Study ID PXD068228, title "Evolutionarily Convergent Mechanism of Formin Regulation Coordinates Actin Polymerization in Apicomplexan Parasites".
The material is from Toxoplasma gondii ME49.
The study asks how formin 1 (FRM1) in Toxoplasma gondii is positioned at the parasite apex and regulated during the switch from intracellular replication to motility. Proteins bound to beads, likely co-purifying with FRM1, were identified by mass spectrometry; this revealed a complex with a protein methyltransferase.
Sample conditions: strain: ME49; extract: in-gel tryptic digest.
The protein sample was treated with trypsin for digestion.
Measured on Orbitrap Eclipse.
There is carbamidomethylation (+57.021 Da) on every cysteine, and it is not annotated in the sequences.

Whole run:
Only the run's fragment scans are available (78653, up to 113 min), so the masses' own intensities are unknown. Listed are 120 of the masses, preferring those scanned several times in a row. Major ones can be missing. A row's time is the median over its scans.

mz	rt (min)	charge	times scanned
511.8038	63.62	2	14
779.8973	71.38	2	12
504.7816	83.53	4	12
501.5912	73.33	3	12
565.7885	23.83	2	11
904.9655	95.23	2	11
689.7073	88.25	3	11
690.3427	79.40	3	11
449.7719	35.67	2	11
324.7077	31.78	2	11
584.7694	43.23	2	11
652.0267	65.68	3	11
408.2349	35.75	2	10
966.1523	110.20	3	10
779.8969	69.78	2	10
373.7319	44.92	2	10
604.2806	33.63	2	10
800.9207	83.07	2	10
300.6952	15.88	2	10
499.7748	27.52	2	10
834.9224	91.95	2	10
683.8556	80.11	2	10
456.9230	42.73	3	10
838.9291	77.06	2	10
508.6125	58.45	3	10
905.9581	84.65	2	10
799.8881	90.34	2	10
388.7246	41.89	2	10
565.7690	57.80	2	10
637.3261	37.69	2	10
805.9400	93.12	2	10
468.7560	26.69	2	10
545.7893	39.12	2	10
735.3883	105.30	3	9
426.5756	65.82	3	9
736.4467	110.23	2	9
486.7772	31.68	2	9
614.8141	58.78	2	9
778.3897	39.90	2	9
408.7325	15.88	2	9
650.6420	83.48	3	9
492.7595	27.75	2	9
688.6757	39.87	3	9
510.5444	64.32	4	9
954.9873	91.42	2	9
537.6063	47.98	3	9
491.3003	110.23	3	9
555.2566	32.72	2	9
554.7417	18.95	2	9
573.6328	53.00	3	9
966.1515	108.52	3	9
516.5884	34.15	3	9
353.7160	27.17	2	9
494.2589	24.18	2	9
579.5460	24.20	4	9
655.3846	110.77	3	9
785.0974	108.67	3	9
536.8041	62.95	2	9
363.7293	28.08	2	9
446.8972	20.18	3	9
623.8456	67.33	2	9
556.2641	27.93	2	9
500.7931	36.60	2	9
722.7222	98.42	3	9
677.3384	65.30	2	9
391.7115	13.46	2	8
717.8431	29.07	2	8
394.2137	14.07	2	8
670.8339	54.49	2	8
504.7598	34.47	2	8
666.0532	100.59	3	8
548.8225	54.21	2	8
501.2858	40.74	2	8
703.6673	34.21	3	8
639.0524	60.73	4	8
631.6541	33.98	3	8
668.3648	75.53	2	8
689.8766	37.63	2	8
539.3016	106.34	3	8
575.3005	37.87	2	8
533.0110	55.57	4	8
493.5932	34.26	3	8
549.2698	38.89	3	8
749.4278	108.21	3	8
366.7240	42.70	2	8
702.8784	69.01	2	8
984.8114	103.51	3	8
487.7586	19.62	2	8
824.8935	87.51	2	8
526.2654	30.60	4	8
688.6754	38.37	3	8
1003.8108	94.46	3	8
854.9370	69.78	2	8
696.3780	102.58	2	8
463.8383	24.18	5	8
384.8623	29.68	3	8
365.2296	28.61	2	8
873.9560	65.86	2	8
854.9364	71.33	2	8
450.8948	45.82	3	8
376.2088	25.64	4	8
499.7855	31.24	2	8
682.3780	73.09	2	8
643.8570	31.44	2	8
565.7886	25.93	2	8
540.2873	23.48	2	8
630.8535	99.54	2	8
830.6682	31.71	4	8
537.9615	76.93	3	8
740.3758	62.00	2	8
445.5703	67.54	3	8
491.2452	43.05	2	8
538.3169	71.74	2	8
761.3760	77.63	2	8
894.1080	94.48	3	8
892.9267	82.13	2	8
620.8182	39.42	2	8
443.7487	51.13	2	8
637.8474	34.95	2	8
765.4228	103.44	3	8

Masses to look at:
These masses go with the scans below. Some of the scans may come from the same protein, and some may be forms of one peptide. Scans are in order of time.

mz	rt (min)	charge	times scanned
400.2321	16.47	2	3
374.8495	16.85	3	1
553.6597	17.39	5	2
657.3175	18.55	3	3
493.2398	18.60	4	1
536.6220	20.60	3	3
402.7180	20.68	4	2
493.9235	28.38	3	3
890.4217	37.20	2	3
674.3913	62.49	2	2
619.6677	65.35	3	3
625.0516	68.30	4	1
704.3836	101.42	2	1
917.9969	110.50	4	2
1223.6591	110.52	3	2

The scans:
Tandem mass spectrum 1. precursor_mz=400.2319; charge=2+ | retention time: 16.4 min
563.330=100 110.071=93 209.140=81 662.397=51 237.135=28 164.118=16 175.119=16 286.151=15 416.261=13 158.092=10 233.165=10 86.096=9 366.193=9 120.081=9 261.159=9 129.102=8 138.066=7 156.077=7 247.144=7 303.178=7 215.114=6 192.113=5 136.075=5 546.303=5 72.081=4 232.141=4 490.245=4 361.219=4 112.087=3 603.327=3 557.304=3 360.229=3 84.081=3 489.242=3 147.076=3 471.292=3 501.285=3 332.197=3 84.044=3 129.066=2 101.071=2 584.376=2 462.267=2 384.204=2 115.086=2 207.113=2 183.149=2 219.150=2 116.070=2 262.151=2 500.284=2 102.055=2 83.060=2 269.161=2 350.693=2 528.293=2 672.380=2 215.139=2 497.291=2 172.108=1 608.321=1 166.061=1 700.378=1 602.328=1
Assignment: HVFIAGR
Confidence in the match: 99%
Matched peaks: y1 at 175.119, y2 at 232.141, y3 at 303.178, y4 at 416.261, y5 at 563.330, y6 at 662.397, b2 at 237.135, b3 at 384.204, b4 at 497.291, y1-NH3 at 158.092, y2-NH3 at 215.114, y3-NH3 at 286.151, y5-NH3 at 546.303, b3-H2O at 366.193, a2 at 209.140, int. AG-CO at 101.071, int. AG at 129.066, int. VF-CO at 219.150, int. FI-CO at 233.165, int. VF at 247.144, int. FI at 261.159, int. FIA at 332.197, int. VFI at 360.229, immonium V at 72.081, immonium L/I at 86.096, immonium H at 110.071, immonium R-NH3 at 112.087, immonium F at 120.081

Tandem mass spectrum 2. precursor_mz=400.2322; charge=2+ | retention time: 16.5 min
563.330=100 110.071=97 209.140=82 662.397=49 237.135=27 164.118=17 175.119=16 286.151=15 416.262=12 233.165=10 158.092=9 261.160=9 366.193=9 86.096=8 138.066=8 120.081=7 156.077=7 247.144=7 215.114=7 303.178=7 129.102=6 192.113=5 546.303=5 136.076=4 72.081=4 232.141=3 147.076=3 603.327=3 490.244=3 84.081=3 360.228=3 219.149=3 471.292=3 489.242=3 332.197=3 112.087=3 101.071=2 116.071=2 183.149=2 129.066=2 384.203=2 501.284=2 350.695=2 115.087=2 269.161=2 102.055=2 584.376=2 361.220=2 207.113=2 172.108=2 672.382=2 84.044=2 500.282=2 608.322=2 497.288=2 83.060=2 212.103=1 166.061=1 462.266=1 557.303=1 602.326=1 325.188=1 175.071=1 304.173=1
Same precursor as scan 1 and at about the same time. Shared peaks include that scan's b3, b4, y1, y2, y3, y4, y5 and y6.
Assignment: HVFIAGR
Confidence in the match: 99%
Matched peaks: y1 at 175.119, y2 at 232.141, y3 at 303.178, y4 at 416.262, y5 at 563.330, y6 at 662.397, b2 at 237.135, b3 at 384.203, b4 at 497.288, y1-NH3 at 158.092, y2-NH3 at 215.114, y3-NH3 at 286.151, y5-NH3 at 546.303, b3-H2O at 366.193, b6-H2O++ at 304.173, a2 at 209.140, int. AG-CO at 101.071, int. AG at 129.066, int. VF-CO at 219.149, int. FI-CO at 233.165, int. VF at 247.144, int. FI at 261.160, int. FIA at 332.197, int. VFI at 360.228, immonium V at 72.081, immonium L/I at 86.096, immonium H at 110.071, immonium R-NH3 at 112.087, immonium F at 120.081

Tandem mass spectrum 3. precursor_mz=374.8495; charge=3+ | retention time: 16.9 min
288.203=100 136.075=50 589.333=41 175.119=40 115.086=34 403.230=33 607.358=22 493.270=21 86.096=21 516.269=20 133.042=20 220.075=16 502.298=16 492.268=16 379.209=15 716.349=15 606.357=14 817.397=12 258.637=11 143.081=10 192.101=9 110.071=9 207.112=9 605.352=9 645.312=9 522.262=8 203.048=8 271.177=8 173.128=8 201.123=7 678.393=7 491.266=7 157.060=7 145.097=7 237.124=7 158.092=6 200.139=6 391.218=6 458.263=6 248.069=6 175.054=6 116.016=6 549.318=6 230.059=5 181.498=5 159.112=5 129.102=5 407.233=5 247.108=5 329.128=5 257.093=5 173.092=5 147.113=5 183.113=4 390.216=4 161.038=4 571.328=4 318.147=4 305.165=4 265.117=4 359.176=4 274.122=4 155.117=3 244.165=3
Assignment: AAYTAEHGFR
Confidence in the match: 99%
Matched peaks: y1 at 175.119, y3 at 379.209, y4 at 516.269, y4++ at 258.637, y5 at 645.312, y6 at 716.349, y7 at 817.397, b2 at 143.081, y1-NH3 at 158.092, y2-NH3 at 305.165, a2 at 115.086, immonium H at 110.071, immonium Y at 136.075

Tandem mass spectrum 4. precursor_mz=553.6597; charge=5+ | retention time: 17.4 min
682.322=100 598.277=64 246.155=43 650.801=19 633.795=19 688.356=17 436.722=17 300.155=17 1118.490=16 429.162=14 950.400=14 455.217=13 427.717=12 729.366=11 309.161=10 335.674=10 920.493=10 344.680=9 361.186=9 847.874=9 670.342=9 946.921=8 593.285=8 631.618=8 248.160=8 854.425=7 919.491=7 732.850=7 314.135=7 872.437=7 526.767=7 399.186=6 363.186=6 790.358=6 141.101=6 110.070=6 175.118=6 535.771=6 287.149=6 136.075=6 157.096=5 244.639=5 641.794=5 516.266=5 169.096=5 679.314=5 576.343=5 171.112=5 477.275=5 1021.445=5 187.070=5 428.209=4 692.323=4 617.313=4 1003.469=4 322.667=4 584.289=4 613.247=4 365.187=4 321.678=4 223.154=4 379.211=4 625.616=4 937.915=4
Assignment: HLQHTAPSPTDDTPAPEREHADDAR
Confidence in the match: 99%
Matched peaks: y1 at 175.118, y2 at 246.155, y3 at 361.186, y10++ at 598.277, y10+++ at 399.186, y11++ at 633.795, y12++ at 682.322, y12+++ at 455.217, y13++ at 732.850, y14++ at 790.358, y15++ at 847.874, y17++ at 946.921, y17+++ at 631.618, b3 at 379.211, b4 at 516.266, b5 at 617.313, b5++ at 309.161, b6 at 688.356, b6++ at 344.680, b8 at 872.437, b8++ at 436.722, b10++ at 535.771, b11++ at 593.285, b12++ at 650.801, y17-H2O++ at 937.915, b5-H2O++ at 300.155, b6-H2O at 670.342, b6-H2O++ at 335.674, b8-H2O at 854.425, b8-H2O++ at 427.717, b8-NH3++ at 428.209, b10-H2O++ at 526.767, b12-H2O++ at 641.794, b13-H2O++ at 692.323, a2 at 223.154, int. AP-CO at 141.101, int. AP at 169.096, int. AD at 187.070, int. PTD at 314.135, int. PTDD at 429.162, int. PSPTDD at 613.247, immonium H at 110.070

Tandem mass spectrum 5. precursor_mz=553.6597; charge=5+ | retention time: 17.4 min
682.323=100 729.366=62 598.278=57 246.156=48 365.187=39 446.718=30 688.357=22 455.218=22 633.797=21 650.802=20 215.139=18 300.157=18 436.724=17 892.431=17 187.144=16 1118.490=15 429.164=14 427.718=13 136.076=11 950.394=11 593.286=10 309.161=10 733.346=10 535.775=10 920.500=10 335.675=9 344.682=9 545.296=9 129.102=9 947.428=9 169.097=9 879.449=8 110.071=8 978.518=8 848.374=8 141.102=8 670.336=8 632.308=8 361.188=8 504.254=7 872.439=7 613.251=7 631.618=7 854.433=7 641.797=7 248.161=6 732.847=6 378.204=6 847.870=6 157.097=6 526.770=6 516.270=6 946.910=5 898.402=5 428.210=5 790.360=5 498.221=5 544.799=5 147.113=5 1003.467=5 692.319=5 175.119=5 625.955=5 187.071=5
The same precursor as scan 4 and at about the same time. Shared peaks include that scan's y10++, y11++, y12++, y12+++, y13++, y14++, y15++ and y17+++.
Assignment: HLQHTAPSPTDDTPAPEREHADDAR
Confidence in the match: 99%
Matched peaks: y1 at 175.119, y2 at 246.156, y3 at 361.188, y10++ at 598.278, y11++ at 633.797, y12++ at 682.323, y12+++ at 455.218, y13++ at 732.847, y14++ at 790.360, y15++ at 847.870, y17+++ at 631.618, b4 at 516.270, b5++ at 309.161, b6 at 688.357, b6++ at 344.682, b8 at 872.439, b8++ at 436.724, b10++ at 535.775, b11++ at 593.286, b12++ at 650.802, b5-H2O++ at 300.157, b6-H2O at 670.336, b6-H2O++ at 335.675, b8-H2O at 854.433, b8-H2O++ at 427.718, b8-NH3++ at 428.210, b10-H2O++ at 526.770, b12-H2O++ at 641.797, b13-H2O++ at 692.319, int. AP-CO at 141.102, int. AP at 169.097, int. AD at 187.071, int. PTDD at 429.164, int. PSPTD at 498.221, int. PSPTDD at 613.251, immonium H at 110.071, y13++ 13C at 733.346, y15++ 13C at 848.374

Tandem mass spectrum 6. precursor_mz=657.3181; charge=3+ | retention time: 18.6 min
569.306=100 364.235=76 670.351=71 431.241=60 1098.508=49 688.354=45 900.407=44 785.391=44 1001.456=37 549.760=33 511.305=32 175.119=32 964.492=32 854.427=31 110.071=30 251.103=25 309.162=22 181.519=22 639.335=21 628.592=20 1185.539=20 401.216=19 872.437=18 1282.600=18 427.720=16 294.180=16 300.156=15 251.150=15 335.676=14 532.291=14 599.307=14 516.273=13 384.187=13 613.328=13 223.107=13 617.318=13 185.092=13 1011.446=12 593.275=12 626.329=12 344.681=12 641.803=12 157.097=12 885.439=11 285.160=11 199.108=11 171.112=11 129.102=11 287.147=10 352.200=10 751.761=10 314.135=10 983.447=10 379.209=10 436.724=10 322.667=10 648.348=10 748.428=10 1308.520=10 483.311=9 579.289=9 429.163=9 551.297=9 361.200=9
Relative to scan 4, this peptide measures about 794.33 Da lighter. Recurring here: that scan's b4, b5, b5++, b6, b6++, b8, b8++ and y1. Moved by the same mass, divided by the ion's charge: that scan's y12++ to 285.160 (y5++ here), y13++ to 335.676 (y6++ here), y17++ to 549.760 (y10++ here).
Assignment: HLQHTAPSPTDDTPAPER
Confidence in the match: 99%
Matched peaks: y1 at 175.119, y3 at 401.216, y5 at 569.306, y5++ at 285.160, y6 at 670.351, y6++ at 335.676, y8 at 900.407, y9 at 1001.456, y10 at 1098.508, y10++ at 549.760, y11 at 1185.539, y12 at 1282.600, y12++ at 641.803, b2 at 251.150, b3 at 379.209, b4 at 516.273, b5 at 617.318, b5++ at 309.162, b6 at 688.354, b6++ at 344.681, b8 at 872.437, b8++ at 436.724, y3-NH3 at 384.187, y5-H2O at 551.297, y9-H2O at 983.447, b3-H2O at 361.200, b5-H2O at 599.307, b5-H2O++ at 300.156, b8-H2O at 854.427, b8-H2O++ at 427.720, int. PS-CO at 157.097, int. PT-CO at 171.112, int. PS at 185.092, int. PT at 199.108, int. PTD at 314.135, int. PTDD at 429.163, immonium H at 110.071

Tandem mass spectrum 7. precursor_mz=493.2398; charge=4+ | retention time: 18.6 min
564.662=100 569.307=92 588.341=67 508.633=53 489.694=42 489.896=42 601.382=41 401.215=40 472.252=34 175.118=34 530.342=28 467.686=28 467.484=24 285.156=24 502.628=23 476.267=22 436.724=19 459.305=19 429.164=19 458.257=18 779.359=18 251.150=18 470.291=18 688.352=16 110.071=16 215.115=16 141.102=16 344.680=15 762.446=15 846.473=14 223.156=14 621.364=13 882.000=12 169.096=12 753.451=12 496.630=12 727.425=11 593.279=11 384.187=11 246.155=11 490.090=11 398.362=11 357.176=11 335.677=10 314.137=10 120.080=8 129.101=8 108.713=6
The same neutral mass as scan 6, at another charge and at about the same time. Shared peaks include scan 6's b6, b6++, b8++, y1, y3, y5, y5++ and y6++.
Assignment: HLQHTAPSPTDDTPAPER
Confidence in the match: 99%
Matched peaks: y1 at 175.118, y3 at 401.215, y4 at 472.252, y5 at 569.307, y5++ at 285.156, y6++ at 335.677, b2 at 251.150, b6 at 688.352, b6++ at 344.680, b8++ at 436.724, b11++ at 593.279, y3-NH3 at 384.187, a2 at 223.156, int. PTD at 314.137, int. TAPS at 357.176, int. PTDD at 429.164, immonium H at 110.071

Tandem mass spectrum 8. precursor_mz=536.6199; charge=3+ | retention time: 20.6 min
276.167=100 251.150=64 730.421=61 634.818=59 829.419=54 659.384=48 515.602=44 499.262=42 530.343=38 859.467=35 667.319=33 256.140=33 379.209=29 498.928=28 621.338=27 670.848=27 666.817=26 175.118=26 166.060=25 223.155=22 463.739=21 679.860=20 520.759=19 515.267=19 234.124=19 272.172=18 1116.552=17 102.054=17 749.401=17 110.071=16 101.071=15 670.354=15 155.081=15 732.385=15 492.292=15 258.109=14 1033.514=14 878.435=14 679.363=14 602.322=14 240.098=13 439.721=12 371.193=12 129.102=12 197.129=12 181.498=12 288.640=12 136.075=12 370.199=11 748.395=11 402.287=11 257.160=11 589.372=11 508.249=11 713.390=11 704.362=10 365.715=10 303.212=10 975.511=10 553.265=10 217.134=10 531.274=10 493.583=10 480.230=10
Assignment: LHQLEQEAEQVRK
Confidence in the match: 99%
Matched peaks: y2 at 303.212, y3 at 402.287, y4 at 530.343, y5 at 659.384, y6 at 730.421, y6++ at 365.715, y7 at 859.467, y9 at 1116.552, y11++ at 679.363, y12+++ at 498.928, b2 at 251.150, b3 at 379.209, b4 at 492.292, b5 at 621.338, b6 at 749.401, b7 at 878.435, b7++ at 439.721, y1-H2O at 129.102, y4-NH3++ at 257.160, y6-NH3 at 713.390, y11-H2O++ at 670.354, y11-NH3++ at 670.848, a2 at 223.155, int. QLE at 371.193, int. HQLE at 508.249, immonium Q at 101.071, immonium E at 102.054, immonium H at 110.071, y12+++ 13C at 499.262, y11++ 13C at 679.860

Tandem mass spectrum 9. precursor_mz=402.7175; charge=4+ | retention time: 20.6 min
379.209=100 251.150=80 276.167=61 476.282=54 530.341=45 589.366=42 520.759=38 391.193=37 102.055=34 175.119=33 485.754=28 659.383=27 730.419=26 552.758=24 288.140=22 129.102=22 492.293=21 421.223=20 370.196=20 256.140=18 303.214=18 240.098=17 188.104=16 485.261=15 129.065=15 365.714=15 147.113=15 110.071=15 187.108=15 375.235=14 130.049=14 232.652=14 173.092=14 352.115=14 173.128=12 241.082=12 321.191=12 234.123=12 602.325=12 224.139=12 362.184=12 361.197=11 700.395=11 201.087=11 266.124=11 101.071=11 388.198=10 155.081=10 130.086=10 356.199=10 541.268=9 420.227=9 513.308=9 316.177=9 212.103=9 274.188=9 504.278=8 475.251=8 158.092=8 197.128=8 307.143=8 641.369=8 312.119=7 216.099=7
The same neutral mass as scan 8, at another charge and at about the same time. Recurring here: scan 8's b2, b3, b4, y2, y4, y5, y6 and y6++.
Assignment: LHQLEQEAEQVRK
Confidence in the match: 99%
Matched peaks: y1 at 147.113, y2 at 303.214, y4 at 530.341, y5 at 659.383, y6 at 730.419, y6++ at 365.714, b2 at 251.150, b3 at 379.209, b4 at 492.293, y1-H2O at 129.102, y1-NH3 at 130.086, y4-NH3 at 513.308, y5-H2O at 641.369, y5-H2O++ at 321.191, y8-H2O++ at 485.261, y8-NH3++ at 485.754, b3-H2O at 361.197, b3-NH3 at 362.184, immonium Q at 101.071, immonium E at 102.055, immonium H at 110.071

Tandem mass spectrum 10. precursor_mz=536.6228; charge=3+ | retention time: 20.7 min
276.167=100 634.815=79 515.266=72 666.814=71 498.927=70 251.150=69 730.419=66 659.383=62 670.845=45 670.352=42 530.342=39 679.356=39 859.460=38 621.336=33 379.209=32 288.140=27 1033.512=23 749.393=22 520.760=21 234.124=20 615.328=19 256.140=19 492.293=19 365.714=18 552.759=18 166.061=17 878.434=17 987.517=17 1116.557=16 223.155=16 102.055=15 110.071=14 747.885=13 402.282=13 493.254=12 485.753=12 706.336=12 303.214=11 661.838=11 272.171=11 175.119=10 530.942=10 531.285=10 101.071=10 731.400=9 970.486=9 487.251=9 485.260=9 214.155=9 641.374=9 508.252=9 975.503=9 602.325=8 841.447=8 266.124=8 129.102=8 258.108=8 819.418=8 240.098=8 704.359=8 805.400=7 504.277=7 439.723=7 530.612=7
The same neutral mass as scan 9, at another charge and at about the same time. The peaks in common include that scan's b2, b3, b4, y2, y4, y5, y6 and y6++.
Assignment: LHQLEQEAEQVRK
Confidence in the match: 99%
Matched peaks: y2 at 303.214, y3 at 402.282, y4 at 530.342, y5 at 659.383, y6 at 730.419, y6++ at 365.714, y7 at 859.460, y8 at 987.517, y9 at 1116.557, y10++ at 615.328, y11++ at 679.356, y12++ at 747.885, y12+++ at 498.927, b2 at 251.150, b3 at 379.209, b4 at 492.293, b5 at 621.336, b6 at 749.393, b7 at 878.434, b7++ at 439.723, y1-H2O at 129.102, y5-H2O at 641.374, y7-H2O at 841.447, y8-NH3 at 970.486, y8-H2O++ at 485.260, y8-NH3++ at 485.753, y11-H2O++ at 670.352, y11-NH3++ at 670.845, a2 at 223.155, precursor-NH3+++ at 530.942, int. EQ-H2O at 240.098, int. EQ at 258.108, int. HQ at 266.124, int. HQLE at 508.252, immonium Q at 101.071, immonium E at 102.055, immonium H at 110.071
Another precursor seems to contribute: RRM[Oxidation]DVEVSDIDTR (3+), giving y1 at 175.119, y2 at 276.167, y4 at 504.277, y6 at 706.336, y7 at 805.400, y9 at 1033.512

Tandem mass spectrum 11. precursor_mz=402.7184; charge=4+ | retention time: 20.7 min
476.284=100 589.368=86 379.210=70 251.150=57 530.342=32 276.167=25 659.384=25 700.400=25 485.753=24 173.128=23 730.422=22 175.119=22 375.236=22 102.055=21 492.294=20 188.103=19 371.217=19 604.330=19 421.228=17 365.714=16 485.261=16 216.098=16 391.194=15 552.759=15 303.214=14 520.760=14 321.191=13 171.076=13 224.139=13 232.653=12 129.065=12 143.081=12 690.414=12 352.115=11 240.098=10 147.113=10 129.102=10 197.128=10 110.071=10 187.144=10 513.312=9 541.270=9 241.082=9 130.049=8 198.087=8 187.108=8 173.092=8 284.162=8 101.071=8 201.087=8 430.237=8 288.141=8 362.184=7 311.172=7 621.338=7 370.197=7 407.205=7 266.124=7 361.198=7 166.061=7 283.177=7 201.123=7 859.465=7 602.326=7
The same neutral mass as scan 10, in a different charge state and at about the same time. Shared peaks include scan 10's b4, b5, y2, y4, y5, y6, y6++ and y7.
Assignment: LHQLEQEAEQVRK
Confidence in the match: 99%
Matched peaks: y1 at 147.113, y2 at 303.214, y4 at 530.342, y5 at 659.384, y6 at 730.422, y6++ at 365.714, y7 at 859.465, y7++ at 430.237, b2 at 251.150, b3 at 379.210, b4 at 492.294, b5 at 621.338, b5++ at 311.172, y1-H2O at 129.102, y4-NH3 at 513.312, y5-H2O++ at 321.191, y7-H2O++ at 421.228, y8-H2O++ at 485.261, y8-NH3++ at 485.753, b3-H2O at 361.198, b3-NH3 at 362.184, immonium Q at 101.071, immonium E at 102.055, immonium H at 110.071
Another precursor seems to contribute: NTLTSIR (2+), giving y1 at 175.119, b2 at 216.098, y3 at 375.236, y4 at 476.284, y5 at 589.368, y6 at 690.414

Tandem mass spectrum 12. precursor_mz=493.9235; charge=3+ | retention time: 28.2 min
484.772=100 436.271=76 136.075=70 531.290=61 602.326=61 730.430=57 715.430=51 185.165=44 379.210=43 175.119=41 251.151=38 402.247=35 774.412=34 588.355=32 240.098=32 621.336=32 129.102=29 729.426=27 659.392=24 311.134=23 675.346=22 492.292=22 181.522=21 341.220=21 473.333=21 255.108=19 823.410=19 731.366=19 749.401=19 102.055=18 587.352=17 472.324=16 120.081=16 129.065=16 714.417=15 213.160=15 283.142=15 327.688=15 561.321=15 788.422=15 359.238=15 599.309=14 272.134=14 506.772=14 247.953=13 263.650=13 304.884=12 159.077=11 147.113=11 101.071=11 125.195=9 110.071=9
Against scan 8, the neutral mass is about 128.09 Da lighter. The peaks in common include scan 8's b2, b3, b4, b5 and b6. Shifted by that mass: scan 8's y2 to 175.119 (y1 here), y4 to 402.247 (y3 here), y5 to 531.290 (y4 here), y6 to 602.326 (y5 here), y7 to 731.366 (y6 here).
Assignment: LHQLEQEAEQVR
Confidence in the match: 99%
Matched peaks: y1 at 175.119, y3 at 402.247, y4 at 531.290, y5 at 602.326, y6 at 731.366, b2 at 251.151, b3 at 379.210, b4 at 492.292, b5 at 621.336, b6 at 749.401, immonium Q at 101.071, immonium E at 102.055, immonium H at 110.071

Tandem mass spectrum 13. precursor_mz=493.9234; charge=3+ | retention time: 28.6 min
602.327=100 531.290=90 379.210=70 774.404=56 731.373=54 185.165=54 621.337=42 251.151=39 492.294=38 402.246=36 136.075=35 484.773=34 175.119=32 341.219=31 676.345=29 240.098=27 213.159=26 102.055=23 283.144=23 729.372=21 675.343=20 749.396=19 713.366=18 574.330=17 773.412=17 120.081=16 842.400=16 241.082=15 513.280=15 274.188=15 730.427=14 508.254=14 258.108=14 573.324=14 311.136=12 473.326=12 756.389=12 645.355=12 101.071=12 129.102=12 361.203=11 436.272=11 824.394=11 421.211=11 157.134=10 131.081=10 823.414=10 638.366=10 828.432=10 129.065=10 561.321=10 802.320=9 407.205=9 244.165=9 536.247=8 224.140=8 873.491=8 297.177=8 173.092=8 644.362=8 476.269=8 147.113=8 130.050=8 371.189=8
The same precursor as scan 12 and at about the same time. Recurring here: that scan's b4, b5, b6, y1, y3, y4, y5 and y6.
Assignment: LHQLEQEAEQVR
Confidence in the match: 99%
Matched peaks: y1 at 175.119, y2 at 274.188, y3 at 402.246, y4 at 531.290, y5 at 602.327, y6 at 731.373, b2 at 251.151, b3 at 379.210, b4 at 492.294, b5 at 621.337, b6 at 749.396, y4-H2O at 513.280, y6-H2O at 713.366, y7-NH3 at 842.400, y7-H2O++ at 421.211, b3-H2O at 361.203, int. EQ-H2O at 240.098, int. EQ at 258.108, int. HQLE at 508.254, immonium Q at 101.071, immonium E at 102.055

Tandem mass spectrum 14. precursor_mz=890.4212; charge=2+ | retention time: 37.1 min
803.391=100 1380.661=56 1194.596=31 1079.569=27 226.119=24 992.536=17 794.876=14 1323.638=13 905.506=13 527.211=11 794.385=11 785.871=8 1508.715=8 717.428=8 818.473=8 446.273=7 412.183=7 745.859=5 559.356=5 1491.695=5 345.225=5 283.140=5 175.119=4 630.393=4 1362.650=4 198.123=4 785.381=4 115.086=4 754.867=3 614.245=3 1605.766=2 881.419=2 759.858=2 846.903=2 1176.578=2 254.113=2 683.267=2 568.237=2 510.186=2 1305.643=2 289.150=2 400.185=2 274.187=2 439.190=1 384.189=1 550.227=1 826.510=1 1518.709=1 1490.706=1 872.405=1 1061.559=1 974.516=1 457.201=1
Assignment: SSPQGEDSSSTSALTAVR
Confidence in the match: 99%
Matched peaks: y1 at 175.119, y2 at 274.187, y3 at 345.225, y4 at 446.273, y5 at 559.356, y6 at 630.393, y7 at 717.428, y8 at 818.473, y9 at 905.506, y10 at 992.536, y11 at 1079.569, y12 at 1194.596, y13 at 1323.638, y14 at 1380.661, y15 at 1508.715, y15++ at 754.867, y16 at 1605.766, y16++ at 803.391, y17++ at 846.903, b4 at 400.185, b5 at 457.201, y11-H2O at 1061.559, y12-H2O at 1176.578, y14-H2O at 1362.650, y15-H2O at 1490.706, y15-NH3 at 1491.695, y15-H2O++ at 745.859, y16-H2O++ at 794.385, y16-NH3++ at 794.876, b3-H2O at 254.113, b5-H2O at 439.190, b6-H2O at 568.237, b7-H2O at 683.267, precursor-H2O++ at 881.419, int. PQ-CO at 198.123, int. PQ at 226.119, int. PQG at 283.140, int. PQGE at 412.183, int. PQGED at 527.211, int. PQGEDS at 614.245

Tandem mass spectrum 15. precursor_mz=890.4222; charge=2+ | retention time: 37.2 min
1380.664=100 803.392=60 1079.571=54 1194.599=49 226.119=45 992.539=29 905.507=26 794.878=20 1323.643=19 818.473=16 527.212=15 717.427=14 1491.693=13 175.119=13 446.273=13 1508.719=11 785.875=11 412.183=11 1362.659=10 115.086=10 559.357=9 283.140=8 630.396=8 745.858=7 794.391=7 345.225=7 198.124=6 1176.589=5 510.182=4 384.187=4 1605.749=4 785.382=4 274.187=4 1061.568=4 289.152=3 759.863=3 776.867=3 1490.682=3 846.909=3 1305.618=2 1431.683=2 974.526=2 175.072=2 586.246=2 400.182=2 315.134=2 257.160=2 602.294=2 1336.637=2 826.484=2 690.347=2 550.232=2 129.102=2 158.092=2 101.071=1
The same precursor as scan 14 and at about the same time. Recurring here: that scan's y10, y11, y12, y13, y14, y15, y16++ and y17++.
Assignment: SSPQGEDSSSTSALTAVR
Confidence in the match: 99%
Matched peaks: y1 at 175.119, y2 at 274.187, y3 at 345.225, y4 at 446.273, y5 at 559.357, y6 at 630.396, y7 at 717.427, y8 at 818.473, y9 at 905.507, y10 at 992.539, y11 at 1079.571, y12 at 1194.599, y13 at 1323.643, y14 at 1380.664, y15 at 1508.719, y16++ at 803.392, y17++ at 846.909, b2 at 175.072, b4 at 400.182, b6 at 586.246, y1-NH3 at 158.092, y2-NH3 at 257.160, y10-H2O at 974.526, y11-H2O at 1061.568, y12-H2O at 1176.589, y14-H2O at 1362.659, y15-NH3 at 1491.693, y15-H2O++ at 745.858, y16-H2O++ at 794.391, y16-NH3++ at 794.878, int. PQ-CO at 198.124, int. PQ at 226.119, int. PQG at 283.140, int. PQGE at 412.183, int. PQGED at 527.212, immonium Q at 101.071

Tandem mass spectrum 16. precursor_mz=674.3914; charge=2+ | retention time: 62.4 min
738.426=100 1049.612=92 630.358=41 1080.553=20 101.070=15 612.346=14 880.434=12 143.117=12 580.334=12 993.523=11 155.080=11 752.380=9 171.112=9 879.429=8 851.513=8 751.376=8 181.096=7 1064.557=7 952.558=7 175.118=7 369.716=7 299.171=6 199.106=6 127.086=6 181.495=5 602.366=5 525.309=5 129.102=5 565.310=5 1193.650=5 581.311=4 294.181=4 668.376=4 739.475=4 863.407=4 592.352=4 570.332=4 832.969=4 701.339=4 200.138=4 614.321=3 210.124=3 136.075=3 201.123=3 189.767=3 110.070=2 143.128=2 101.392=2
Assignment: GLQPTIPAGPQIR
Confidence in the match: 99%
Matched peaks: y1 at 175.118, y5 at 570.332, y7 at 738.426, y7++ at 369.716, y8 at 851.513, y9 at 952.558, y10 at 1049.612, y10++ at 525.309, b2 at 171.112, b3 at 299.171, y11-H2O++ at 580.334, b6-H2O at 592.352, a2 at 143.117, int. GP-CO at 127.086, int. GP at 155.080, int. PT-H2O at 181.096, int. PT at 199.106, immonium Q at 101.070

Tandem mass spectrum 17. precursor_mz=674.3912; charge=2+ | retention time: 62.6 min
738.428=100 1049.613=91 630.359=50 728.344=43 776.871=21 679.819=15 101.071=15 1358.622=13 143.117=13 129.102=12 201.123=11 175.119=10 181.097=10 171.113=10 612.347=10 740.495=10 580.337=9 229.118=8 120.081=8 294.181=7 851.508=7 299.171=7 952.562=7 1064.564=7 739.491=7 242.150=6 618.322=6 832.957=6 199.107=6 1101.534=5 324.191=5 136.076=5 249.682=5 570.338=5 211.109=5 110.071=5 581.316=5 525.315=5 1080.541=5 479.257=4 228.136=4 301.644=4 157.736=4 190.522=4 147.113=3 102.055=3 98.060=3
Same precursor as scan 16 and at about the same time. Recurring here: scan 16's b3, y1, y5, y7, y8, y9, y10 and y10++.
Assignment: GLQPTIPAGPQIR
Confidence in the match: 99%
Matched peaks: y1 at 175.119, y5 at 570.338, y7 at 738.428, y8 at 851.508, y9 at 952.562, y10 at 1049.613, y10++ at 525.315, b2 at 171.113, b3 at 299.171, y11-H2O++ at 580.337, b5-H2O at 479.257, a2 at 143.117, int. PT-H2O at 181.097, int. PT at 199.107, int. LQ at 242.150, immonium Q at 101.071

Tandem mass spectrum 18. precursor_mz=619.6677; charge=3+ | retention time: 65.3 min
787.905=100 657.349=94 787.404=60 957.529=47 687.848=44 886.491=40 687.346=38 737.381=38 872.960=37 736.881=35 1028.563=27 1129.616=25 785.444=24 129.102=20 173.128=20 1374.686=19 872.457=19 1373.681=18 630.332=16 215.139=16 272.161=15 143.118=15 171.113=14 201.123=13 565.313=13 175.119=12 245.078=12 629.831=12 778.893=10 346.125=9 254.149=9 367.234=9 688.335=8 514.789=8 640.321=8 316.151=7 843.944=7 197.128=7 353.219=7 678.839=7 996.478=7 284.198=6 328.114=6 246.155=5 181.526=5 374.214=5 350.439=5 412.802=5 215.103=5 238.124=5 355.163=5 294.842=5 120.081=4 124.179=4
Assignment: LGITVDETAATKPWQAR
Confidence in the match: 99%
Matched peaks: y1 at 175.119, y2 at 246.155, y3 at 374.214, y5 at 657.349, y6 at 785.444, y7 at 886.491, y8 at 957.529, y9 at 1028.563, y9++ at 514.789, y10 at 1129.616, y10++ at 565.313, y11++ at 629.831, y12 at 1373.681, y12++ at 687.346, y13++ at 736.881, y14++ at 787.404, y15++ at 843.944, y16++ at 872.457, b2 at 171.113, b3 at 284.198, y5-NH3 at 640.321, y12-NH3++ at 678.839, y14-NH3++ at 778.893, b4-H2O at 367.234, a2 at 143.118, int. TV-CO at 173.128, int. IT-H2O at 197.128, int. TV at 201.123, int. VD at 215.103, int. IT at 215.139, int. DE at 245.078, int. GIT-H2O at 254.149, int. GIT at 272.161, int. TVD at 316.151, int. DET-H2O at 328.114, int. DET at 346.125, y11++ 13C at 630.332, y12++ 13C at 687.848, y13++ 13C at 737.381, y14++ 13C at 787.905, y16++ 13C at 872.960, y12 13C at 1374.686

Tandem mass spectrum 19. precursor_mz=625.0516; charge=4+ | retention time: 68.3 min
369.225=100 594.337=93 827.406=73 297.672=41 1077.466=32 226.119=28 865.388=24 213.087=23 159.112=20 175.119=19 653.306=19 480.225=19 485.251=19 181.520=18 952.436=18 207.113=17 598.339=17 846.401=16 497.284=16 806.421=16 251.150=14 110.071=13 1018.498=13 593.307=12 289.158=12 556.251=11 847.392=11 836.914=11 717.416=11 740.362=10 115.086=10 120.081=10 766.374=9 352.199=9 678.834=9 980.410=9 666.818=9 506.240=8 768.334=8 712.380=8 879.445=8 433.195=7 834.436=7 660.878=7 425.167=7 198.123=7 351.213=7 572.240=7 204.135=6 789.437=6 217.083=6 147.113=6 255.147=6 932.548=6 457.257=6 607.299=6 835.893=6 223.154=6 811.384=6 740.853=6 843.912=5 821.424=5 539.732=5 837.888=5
Assignment: SFIHLNDPPSSHFPDPDPQPPR
Confidence in the match: 99%
Matched peaks: y1 at 175.119, y3 at 369.225, y4 at 497.284, y5 at 594.337, y5++ at 297.672, y7 at 806.421, y9 at 1018.498, b4 at 485.251, b5 at 598.339, b6 at 712.380, b7 at 827.406, b12++ at 666.818, b13++ at 740.362, b15++ at 846.401, b17++ at 952.436, y2-NH3 at 255.147, y3-H2O at 351.213, y3-NH3 at 352.199, y5-NH3++ at 289.158, b15-NH3++ at 837.888, a2 at 207.113, a4 at 457.257, int. PQ-CO at 198.123, int. DP at 213.087, int. IH-CO at 223.154, int. PQ at 226.119, int. IH at 251.150, int. PDPD at 425.167, int. HLND at 480.225, int. PPSSH at 506.240, int. PSSHF at 556.251, int. PPSSHF at 653.306, immonium H at 110.071, immonium F at 120.081

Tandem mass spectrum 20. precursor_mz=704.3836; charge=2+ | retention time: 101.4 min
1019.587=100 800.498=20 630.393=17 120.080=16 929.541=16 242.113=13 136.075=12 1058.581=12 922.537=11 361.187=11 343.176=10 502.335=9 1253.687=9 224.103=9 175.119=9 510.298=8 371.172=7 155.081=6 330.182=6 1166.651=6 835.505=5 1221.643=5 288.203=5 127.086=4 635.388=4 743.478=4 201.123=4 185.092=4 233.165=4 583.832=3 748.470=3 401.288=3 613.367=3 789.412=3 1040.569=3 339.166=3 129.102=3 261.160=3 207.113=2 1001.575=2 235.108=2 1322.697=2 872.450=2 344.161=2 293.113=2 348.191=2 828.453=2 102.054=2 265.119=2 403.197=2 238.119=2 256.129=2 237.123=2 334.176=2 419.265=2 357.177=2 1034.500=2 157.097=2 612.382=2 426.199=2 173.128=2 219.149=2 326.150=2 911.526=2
Assignment: GPSFPSSLSLFLR
Confidence in the match: 99%
Matched peaks: y1 at 175.119, y2 at 288.203, y5 at 635.388, y6 at 748.470, y7 at 835.505, y8 at 922.537, y9 at 1019.587, y9++ at 510.298, y10 at 1166.651, y10++ at 583.832, y11 at 1253.687, b2 at 155.081, b3 at 242.113, y9-H2O at 1001.575, b3-H2O at 224.103, b4-H2O at 371.172, a2 at 127.086, int. PS-CO at 157.097, int. SL-CO at 173.128, int. PS at 185.092, int. SL at 201.123, int. SF-CO at 207.113, int. LF-CO at 233.165, int. SF at 235.108, int. LF at 261.160, int. SLF-H2O at 330.182, int. SLF at 348.191, immonium F at 120.080

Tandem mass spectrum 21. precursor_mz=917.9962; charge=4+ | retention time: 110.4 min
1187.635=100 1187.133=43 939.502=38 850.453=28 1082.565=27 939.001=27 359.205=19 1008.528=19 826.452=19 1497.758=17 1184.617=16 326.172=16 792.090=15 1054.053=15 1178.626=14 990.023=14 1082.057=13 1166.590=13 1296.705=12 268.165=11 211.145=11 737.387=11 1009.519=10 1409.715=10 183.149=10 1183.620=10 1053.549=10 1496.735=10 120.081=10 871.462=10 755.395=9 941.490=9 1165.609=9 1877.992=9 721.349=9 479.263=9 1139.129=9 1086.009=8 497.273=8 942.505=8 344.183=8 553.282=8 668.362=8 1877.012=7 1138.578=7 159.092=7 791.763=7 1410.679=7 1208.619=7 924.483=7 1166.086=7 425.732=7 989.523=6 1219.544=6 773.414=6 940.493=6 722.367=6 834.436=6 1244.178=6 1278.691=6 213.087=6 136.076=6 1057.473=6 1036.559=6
Assignment: ETLLGATSPAIELPLGGATPLGLSGGSSLGTPSLGHPSR
Confidence in the match: 90%
Matched peaks: y3 at 359.205, y5 at 553.282, y8 at 850.453, y8++ at 425.732, y10 at 1008.528, y15 at 1409.715, y16 at 1496.735, y20 at 1877.012, y20++ at 939.001, y21++ at 989.523, y23++ at 1053.549, y24++ at 1082.057, y26++ at 1187.133, y26+++ at 791.763, b3 at 344.183, b8 at 773.414, b10 at 941.490, b12 at 1183.620, b13 at 1296.705, y26-NH3++ at 1178.626, b2-H2O at 213.087, b3-H2O at 326.172, b7-H2O at 668.362, b8-H2O at 755.395, b11-H2O at 1036.559, b12-H2O at 1165.609, b13-H2O at 1278.691, int. LP-CO at 183.149, int. LP at 211.145, int. PLG at 268.165, int. PLGGAT at 497.273, y26+++ 13C at 792.090, y20++ 13C at 939.502, y21++ 13C at 990.023, y23++ 13C at 1054.053, y24++ 13C at 1082.565, y26++ 13C at 1187.635

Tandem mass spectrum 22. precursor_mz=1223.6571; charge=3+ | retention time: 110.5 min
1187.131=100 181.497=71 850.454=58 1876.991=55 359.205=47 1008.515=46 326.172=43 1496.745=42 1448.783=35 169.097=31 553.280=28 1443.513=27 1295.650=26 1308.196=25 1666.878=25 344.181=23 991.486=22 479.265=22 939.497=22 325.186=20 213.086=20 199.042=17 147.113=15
The same neutral mass as scan 21, at another charge and at about the same time. The peaks in common include scan 21's b3, y3, y5, y8, y10, y16, y20 and y26++.
Assignment: ETLLGATSPAIELPLGGATPLGLSGGSSLGTPSLGHPSR
Confidence in the match: 90%
Matched peaks: y3 at 359.205, y5 at 553.280, y8 at 850.454, y10 at 1008.515, y16 at 1496.745, y20 at 1876.991, y26++ at 1187.131, y28++ at 1308.196, y31++ at 1448.783, b3 at 344.181, y10-NH3 at 991.486, b2-H2O at 213.086, b3-H2O at 326.172, int. PA at 169.097, int. PLGG at 325.186

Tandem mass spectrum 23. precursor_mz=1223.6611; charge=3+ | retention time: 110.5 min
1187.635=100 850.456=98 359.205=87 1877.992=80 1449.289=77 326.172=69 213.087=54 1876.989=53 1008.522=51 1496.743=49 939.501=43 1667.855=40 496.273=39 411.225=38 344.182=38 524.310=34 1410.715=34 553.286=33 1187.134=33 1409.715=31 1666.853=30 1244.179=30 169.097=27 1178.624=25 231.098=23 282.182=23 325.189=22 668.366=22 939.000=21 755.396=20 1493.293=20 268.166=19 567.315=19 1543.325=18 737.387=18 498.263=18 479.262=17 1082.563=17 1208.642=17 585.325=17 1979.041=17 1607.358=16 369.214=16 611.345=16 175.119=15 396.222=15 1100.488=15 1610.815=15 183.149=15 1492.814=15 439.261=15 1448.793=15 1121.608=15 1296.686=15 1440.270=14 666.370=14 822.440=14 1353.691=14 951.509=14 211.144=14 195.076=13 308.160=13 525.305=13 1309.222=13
The same neutral mass as scan 21, at another charge and at about the same time. Recurring here: that scan's y5, y8, y10, y15, y16, y20, y20++ and y26++.
Assignment: ETLLGATSPAIELPLGGATPLGLSGGSSLGTPSLGHPSR
Confidence in the match: 90%
Matched peaks: y1 at 175.119, y3 at 359.205, y5 at 553.286, y6 at 666.370, y8 at 850.456, y9 at 951.509, y10 at 1008.522, y11 at 1121.608, y12 at 1208.642, y15 at 1409.715, y16 at 1496.743, y18 at 1666.853, y20 at 1876.989, y20++ at 939.000, y26++ at 1187.134, y31++ at 1448.793, b2 at 231.098, b3 at 344.182, b6 at 585.325, y26-NH3++ at 1178.624, y31-NH3++ at 1440.270, b2-H2O at 213.087, b3-H2O at 326.172, b5-H2O at 496.273, b6-H2O at 567.315, b7-H2O at 668.366, b8-H2O at 755.396, int. PA at 169.097, int. LP-CO at 183.149, int. LP at 211.144, int. PLG at 268.166, int. PAI at 282.182, int. PLGG at 325.189, int. SPAI at 369.214, int. PLGGA at 396.222, int. PAIE at 411.225, int. PAIEL at 524.310, int. PLGLSG at 525.305, y20++ 13C at 939.501, y15 13C at 1410.715, y18 13C at 1667.855, y20 13C at 1877.992

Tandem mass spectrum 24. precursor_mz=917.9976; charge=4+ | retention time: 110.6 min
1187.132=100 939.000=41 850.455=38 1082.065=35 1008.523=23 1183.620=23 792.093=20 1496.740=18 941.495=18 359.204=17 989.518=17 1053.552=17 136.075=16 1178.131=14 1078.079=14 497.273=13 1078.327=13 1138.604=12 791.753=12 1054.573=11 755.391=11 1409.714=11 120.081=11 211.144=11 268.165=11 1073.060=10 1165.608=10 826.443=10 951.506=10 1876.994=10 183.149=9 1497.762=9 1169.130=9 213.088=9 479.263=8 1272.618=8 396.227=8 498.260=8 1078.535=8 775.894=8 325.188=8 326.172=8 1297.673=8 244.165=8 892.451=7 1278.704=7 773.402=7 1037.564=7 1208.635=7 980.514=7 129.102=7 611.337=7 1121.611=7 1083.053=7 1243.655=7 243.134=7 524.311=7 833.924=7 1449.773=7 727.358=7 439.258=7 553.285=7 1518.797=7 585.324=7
Same neutral mass as scan 23, at another charge and at about the same time. Recurring here: scan 23's y10, y11, y12, y15, y16, y20, y20++ and y26++.
Assignment: ETLLGATSPAIELPLGGATPLGLSGGSSLGTPSLGHPSR
Confidence in the match: 99%
Matched peaks: y3 at 359.204, y5 at 553.285, y8 at 850.455, y9 at 951.506, y10 at 1008.523, y11 at 1121.611, y12 at 1208.635, y15 at 1409.714, y16 at 1496.740, y18++ at 833.924, y20 at 1876.994, y20++ at 939.000, y21++ at 989.518, y23++ at 1053.552, y24++ at 1082.065, y25++ at 1138.604, y26++ at 1187.132, y26+++ at 791.753, y27++ at 1243.655, b6 at 585.324, b8 at 773.402, b10 at 941.495, b11 at 1054.573, b12 at 1183.620, y21-H2O++ at 980.514, y24-H2O++ at 1073.060, y26-H2O++ at 1178.131, b2-H2O at 213.088, b3-H2O at 326.172, b4-H2O at 439.258, b8-H2O at 755.391, b12-H2O at 1165.608, b13-H2O at 1278.704, int. LP-CO at 183.149, int. LP at 211.144, int. IE at 243.134, int. PLG at 268.165, int. PLGG at 325.188, int. PLGGA at 396.227, int. PLGGAT at 497.273, int. PAIEL at 524.311, y26+++ 13C at 792.093

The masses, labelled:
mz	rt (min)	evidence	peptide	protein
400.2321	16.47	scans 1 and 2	HVFIAGR	Transmembrane protein (A0A7J6K9Q4)
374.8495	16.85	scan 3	AAYTAEHGFR	Transmembrane protein (A0A7J6K9Q4)
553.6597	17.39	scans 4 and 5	HLQHTAPSPTDDTPAPEREHADDAR	Transmembrane protein (A0A7J6K9Q4)
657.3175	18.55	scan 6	HLQHTAPSPTDDTPAPER	Transmembrane protein (A0A7J6K9Q4)
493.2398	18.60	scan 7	HLQHTAPSPTDDTPAPER	Transmembrane protein (A0A7J6K9Q4)
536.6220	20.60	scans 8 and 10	LHQLEQEAEQVRK	Transmembrane protein (A0A7J6K9Q4)
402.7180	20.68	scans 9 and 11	LHQLEQEAEQVRK	Transmembrane protein (A0A7J6K9Q4)
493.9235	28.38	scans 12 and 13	LHQLEQEAEQVR	Transmembrane protein (A0A7J6K9Q4)
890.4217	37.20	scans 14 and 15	SSPQGEDSSSTSALTAVR	Transmembrane protein (A0A7J6K9Q4)
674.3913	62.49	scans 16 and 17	GLQPTIPAGPQIR	Transmembrane protein (A0A7J6K9Q4)
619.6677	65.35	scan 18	LGITVDETAATKPWQAR	Transmembrane protein (A0A7J6K9Q4)
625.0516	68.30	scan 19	SFIHLNDPPSSHFPDPDPQPPR	Transmembrane protein (A0A7J6K9Q4)
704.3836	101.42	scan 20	GPSFPSSLSLFLR	Transmembrane protein (A0A7J6K9Q4)
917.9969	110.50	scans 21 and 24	ETLLGATSPAIELPLGGATPLGLSGGSSLGTPSLGHPSR	Transmembrane protein (A0A7J6K9Q4)
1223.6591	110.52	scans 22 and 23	ETLLGATSPAIELPLGGATPLGLSGGSSLGTPSLGHPSR	Transmembrane protein (A0A7J6K9Q4)

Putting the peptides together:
- Scans 1, 2, 3, 4, 5, 6, 7, 8, 9, 10, 11, 12, 13, 14, 15, 16, 17, 18, 19, 20, 21, 22, 23 and 24: 12 peptides of Transmembrane protein (TGRH88_030050, A0A7J6K9Q4). These scans cover residues 266-290, 297-309, 326-335, 351-367, 369-390, 395-401, 594-611, 617-629 and 707-758 of its 780 residues.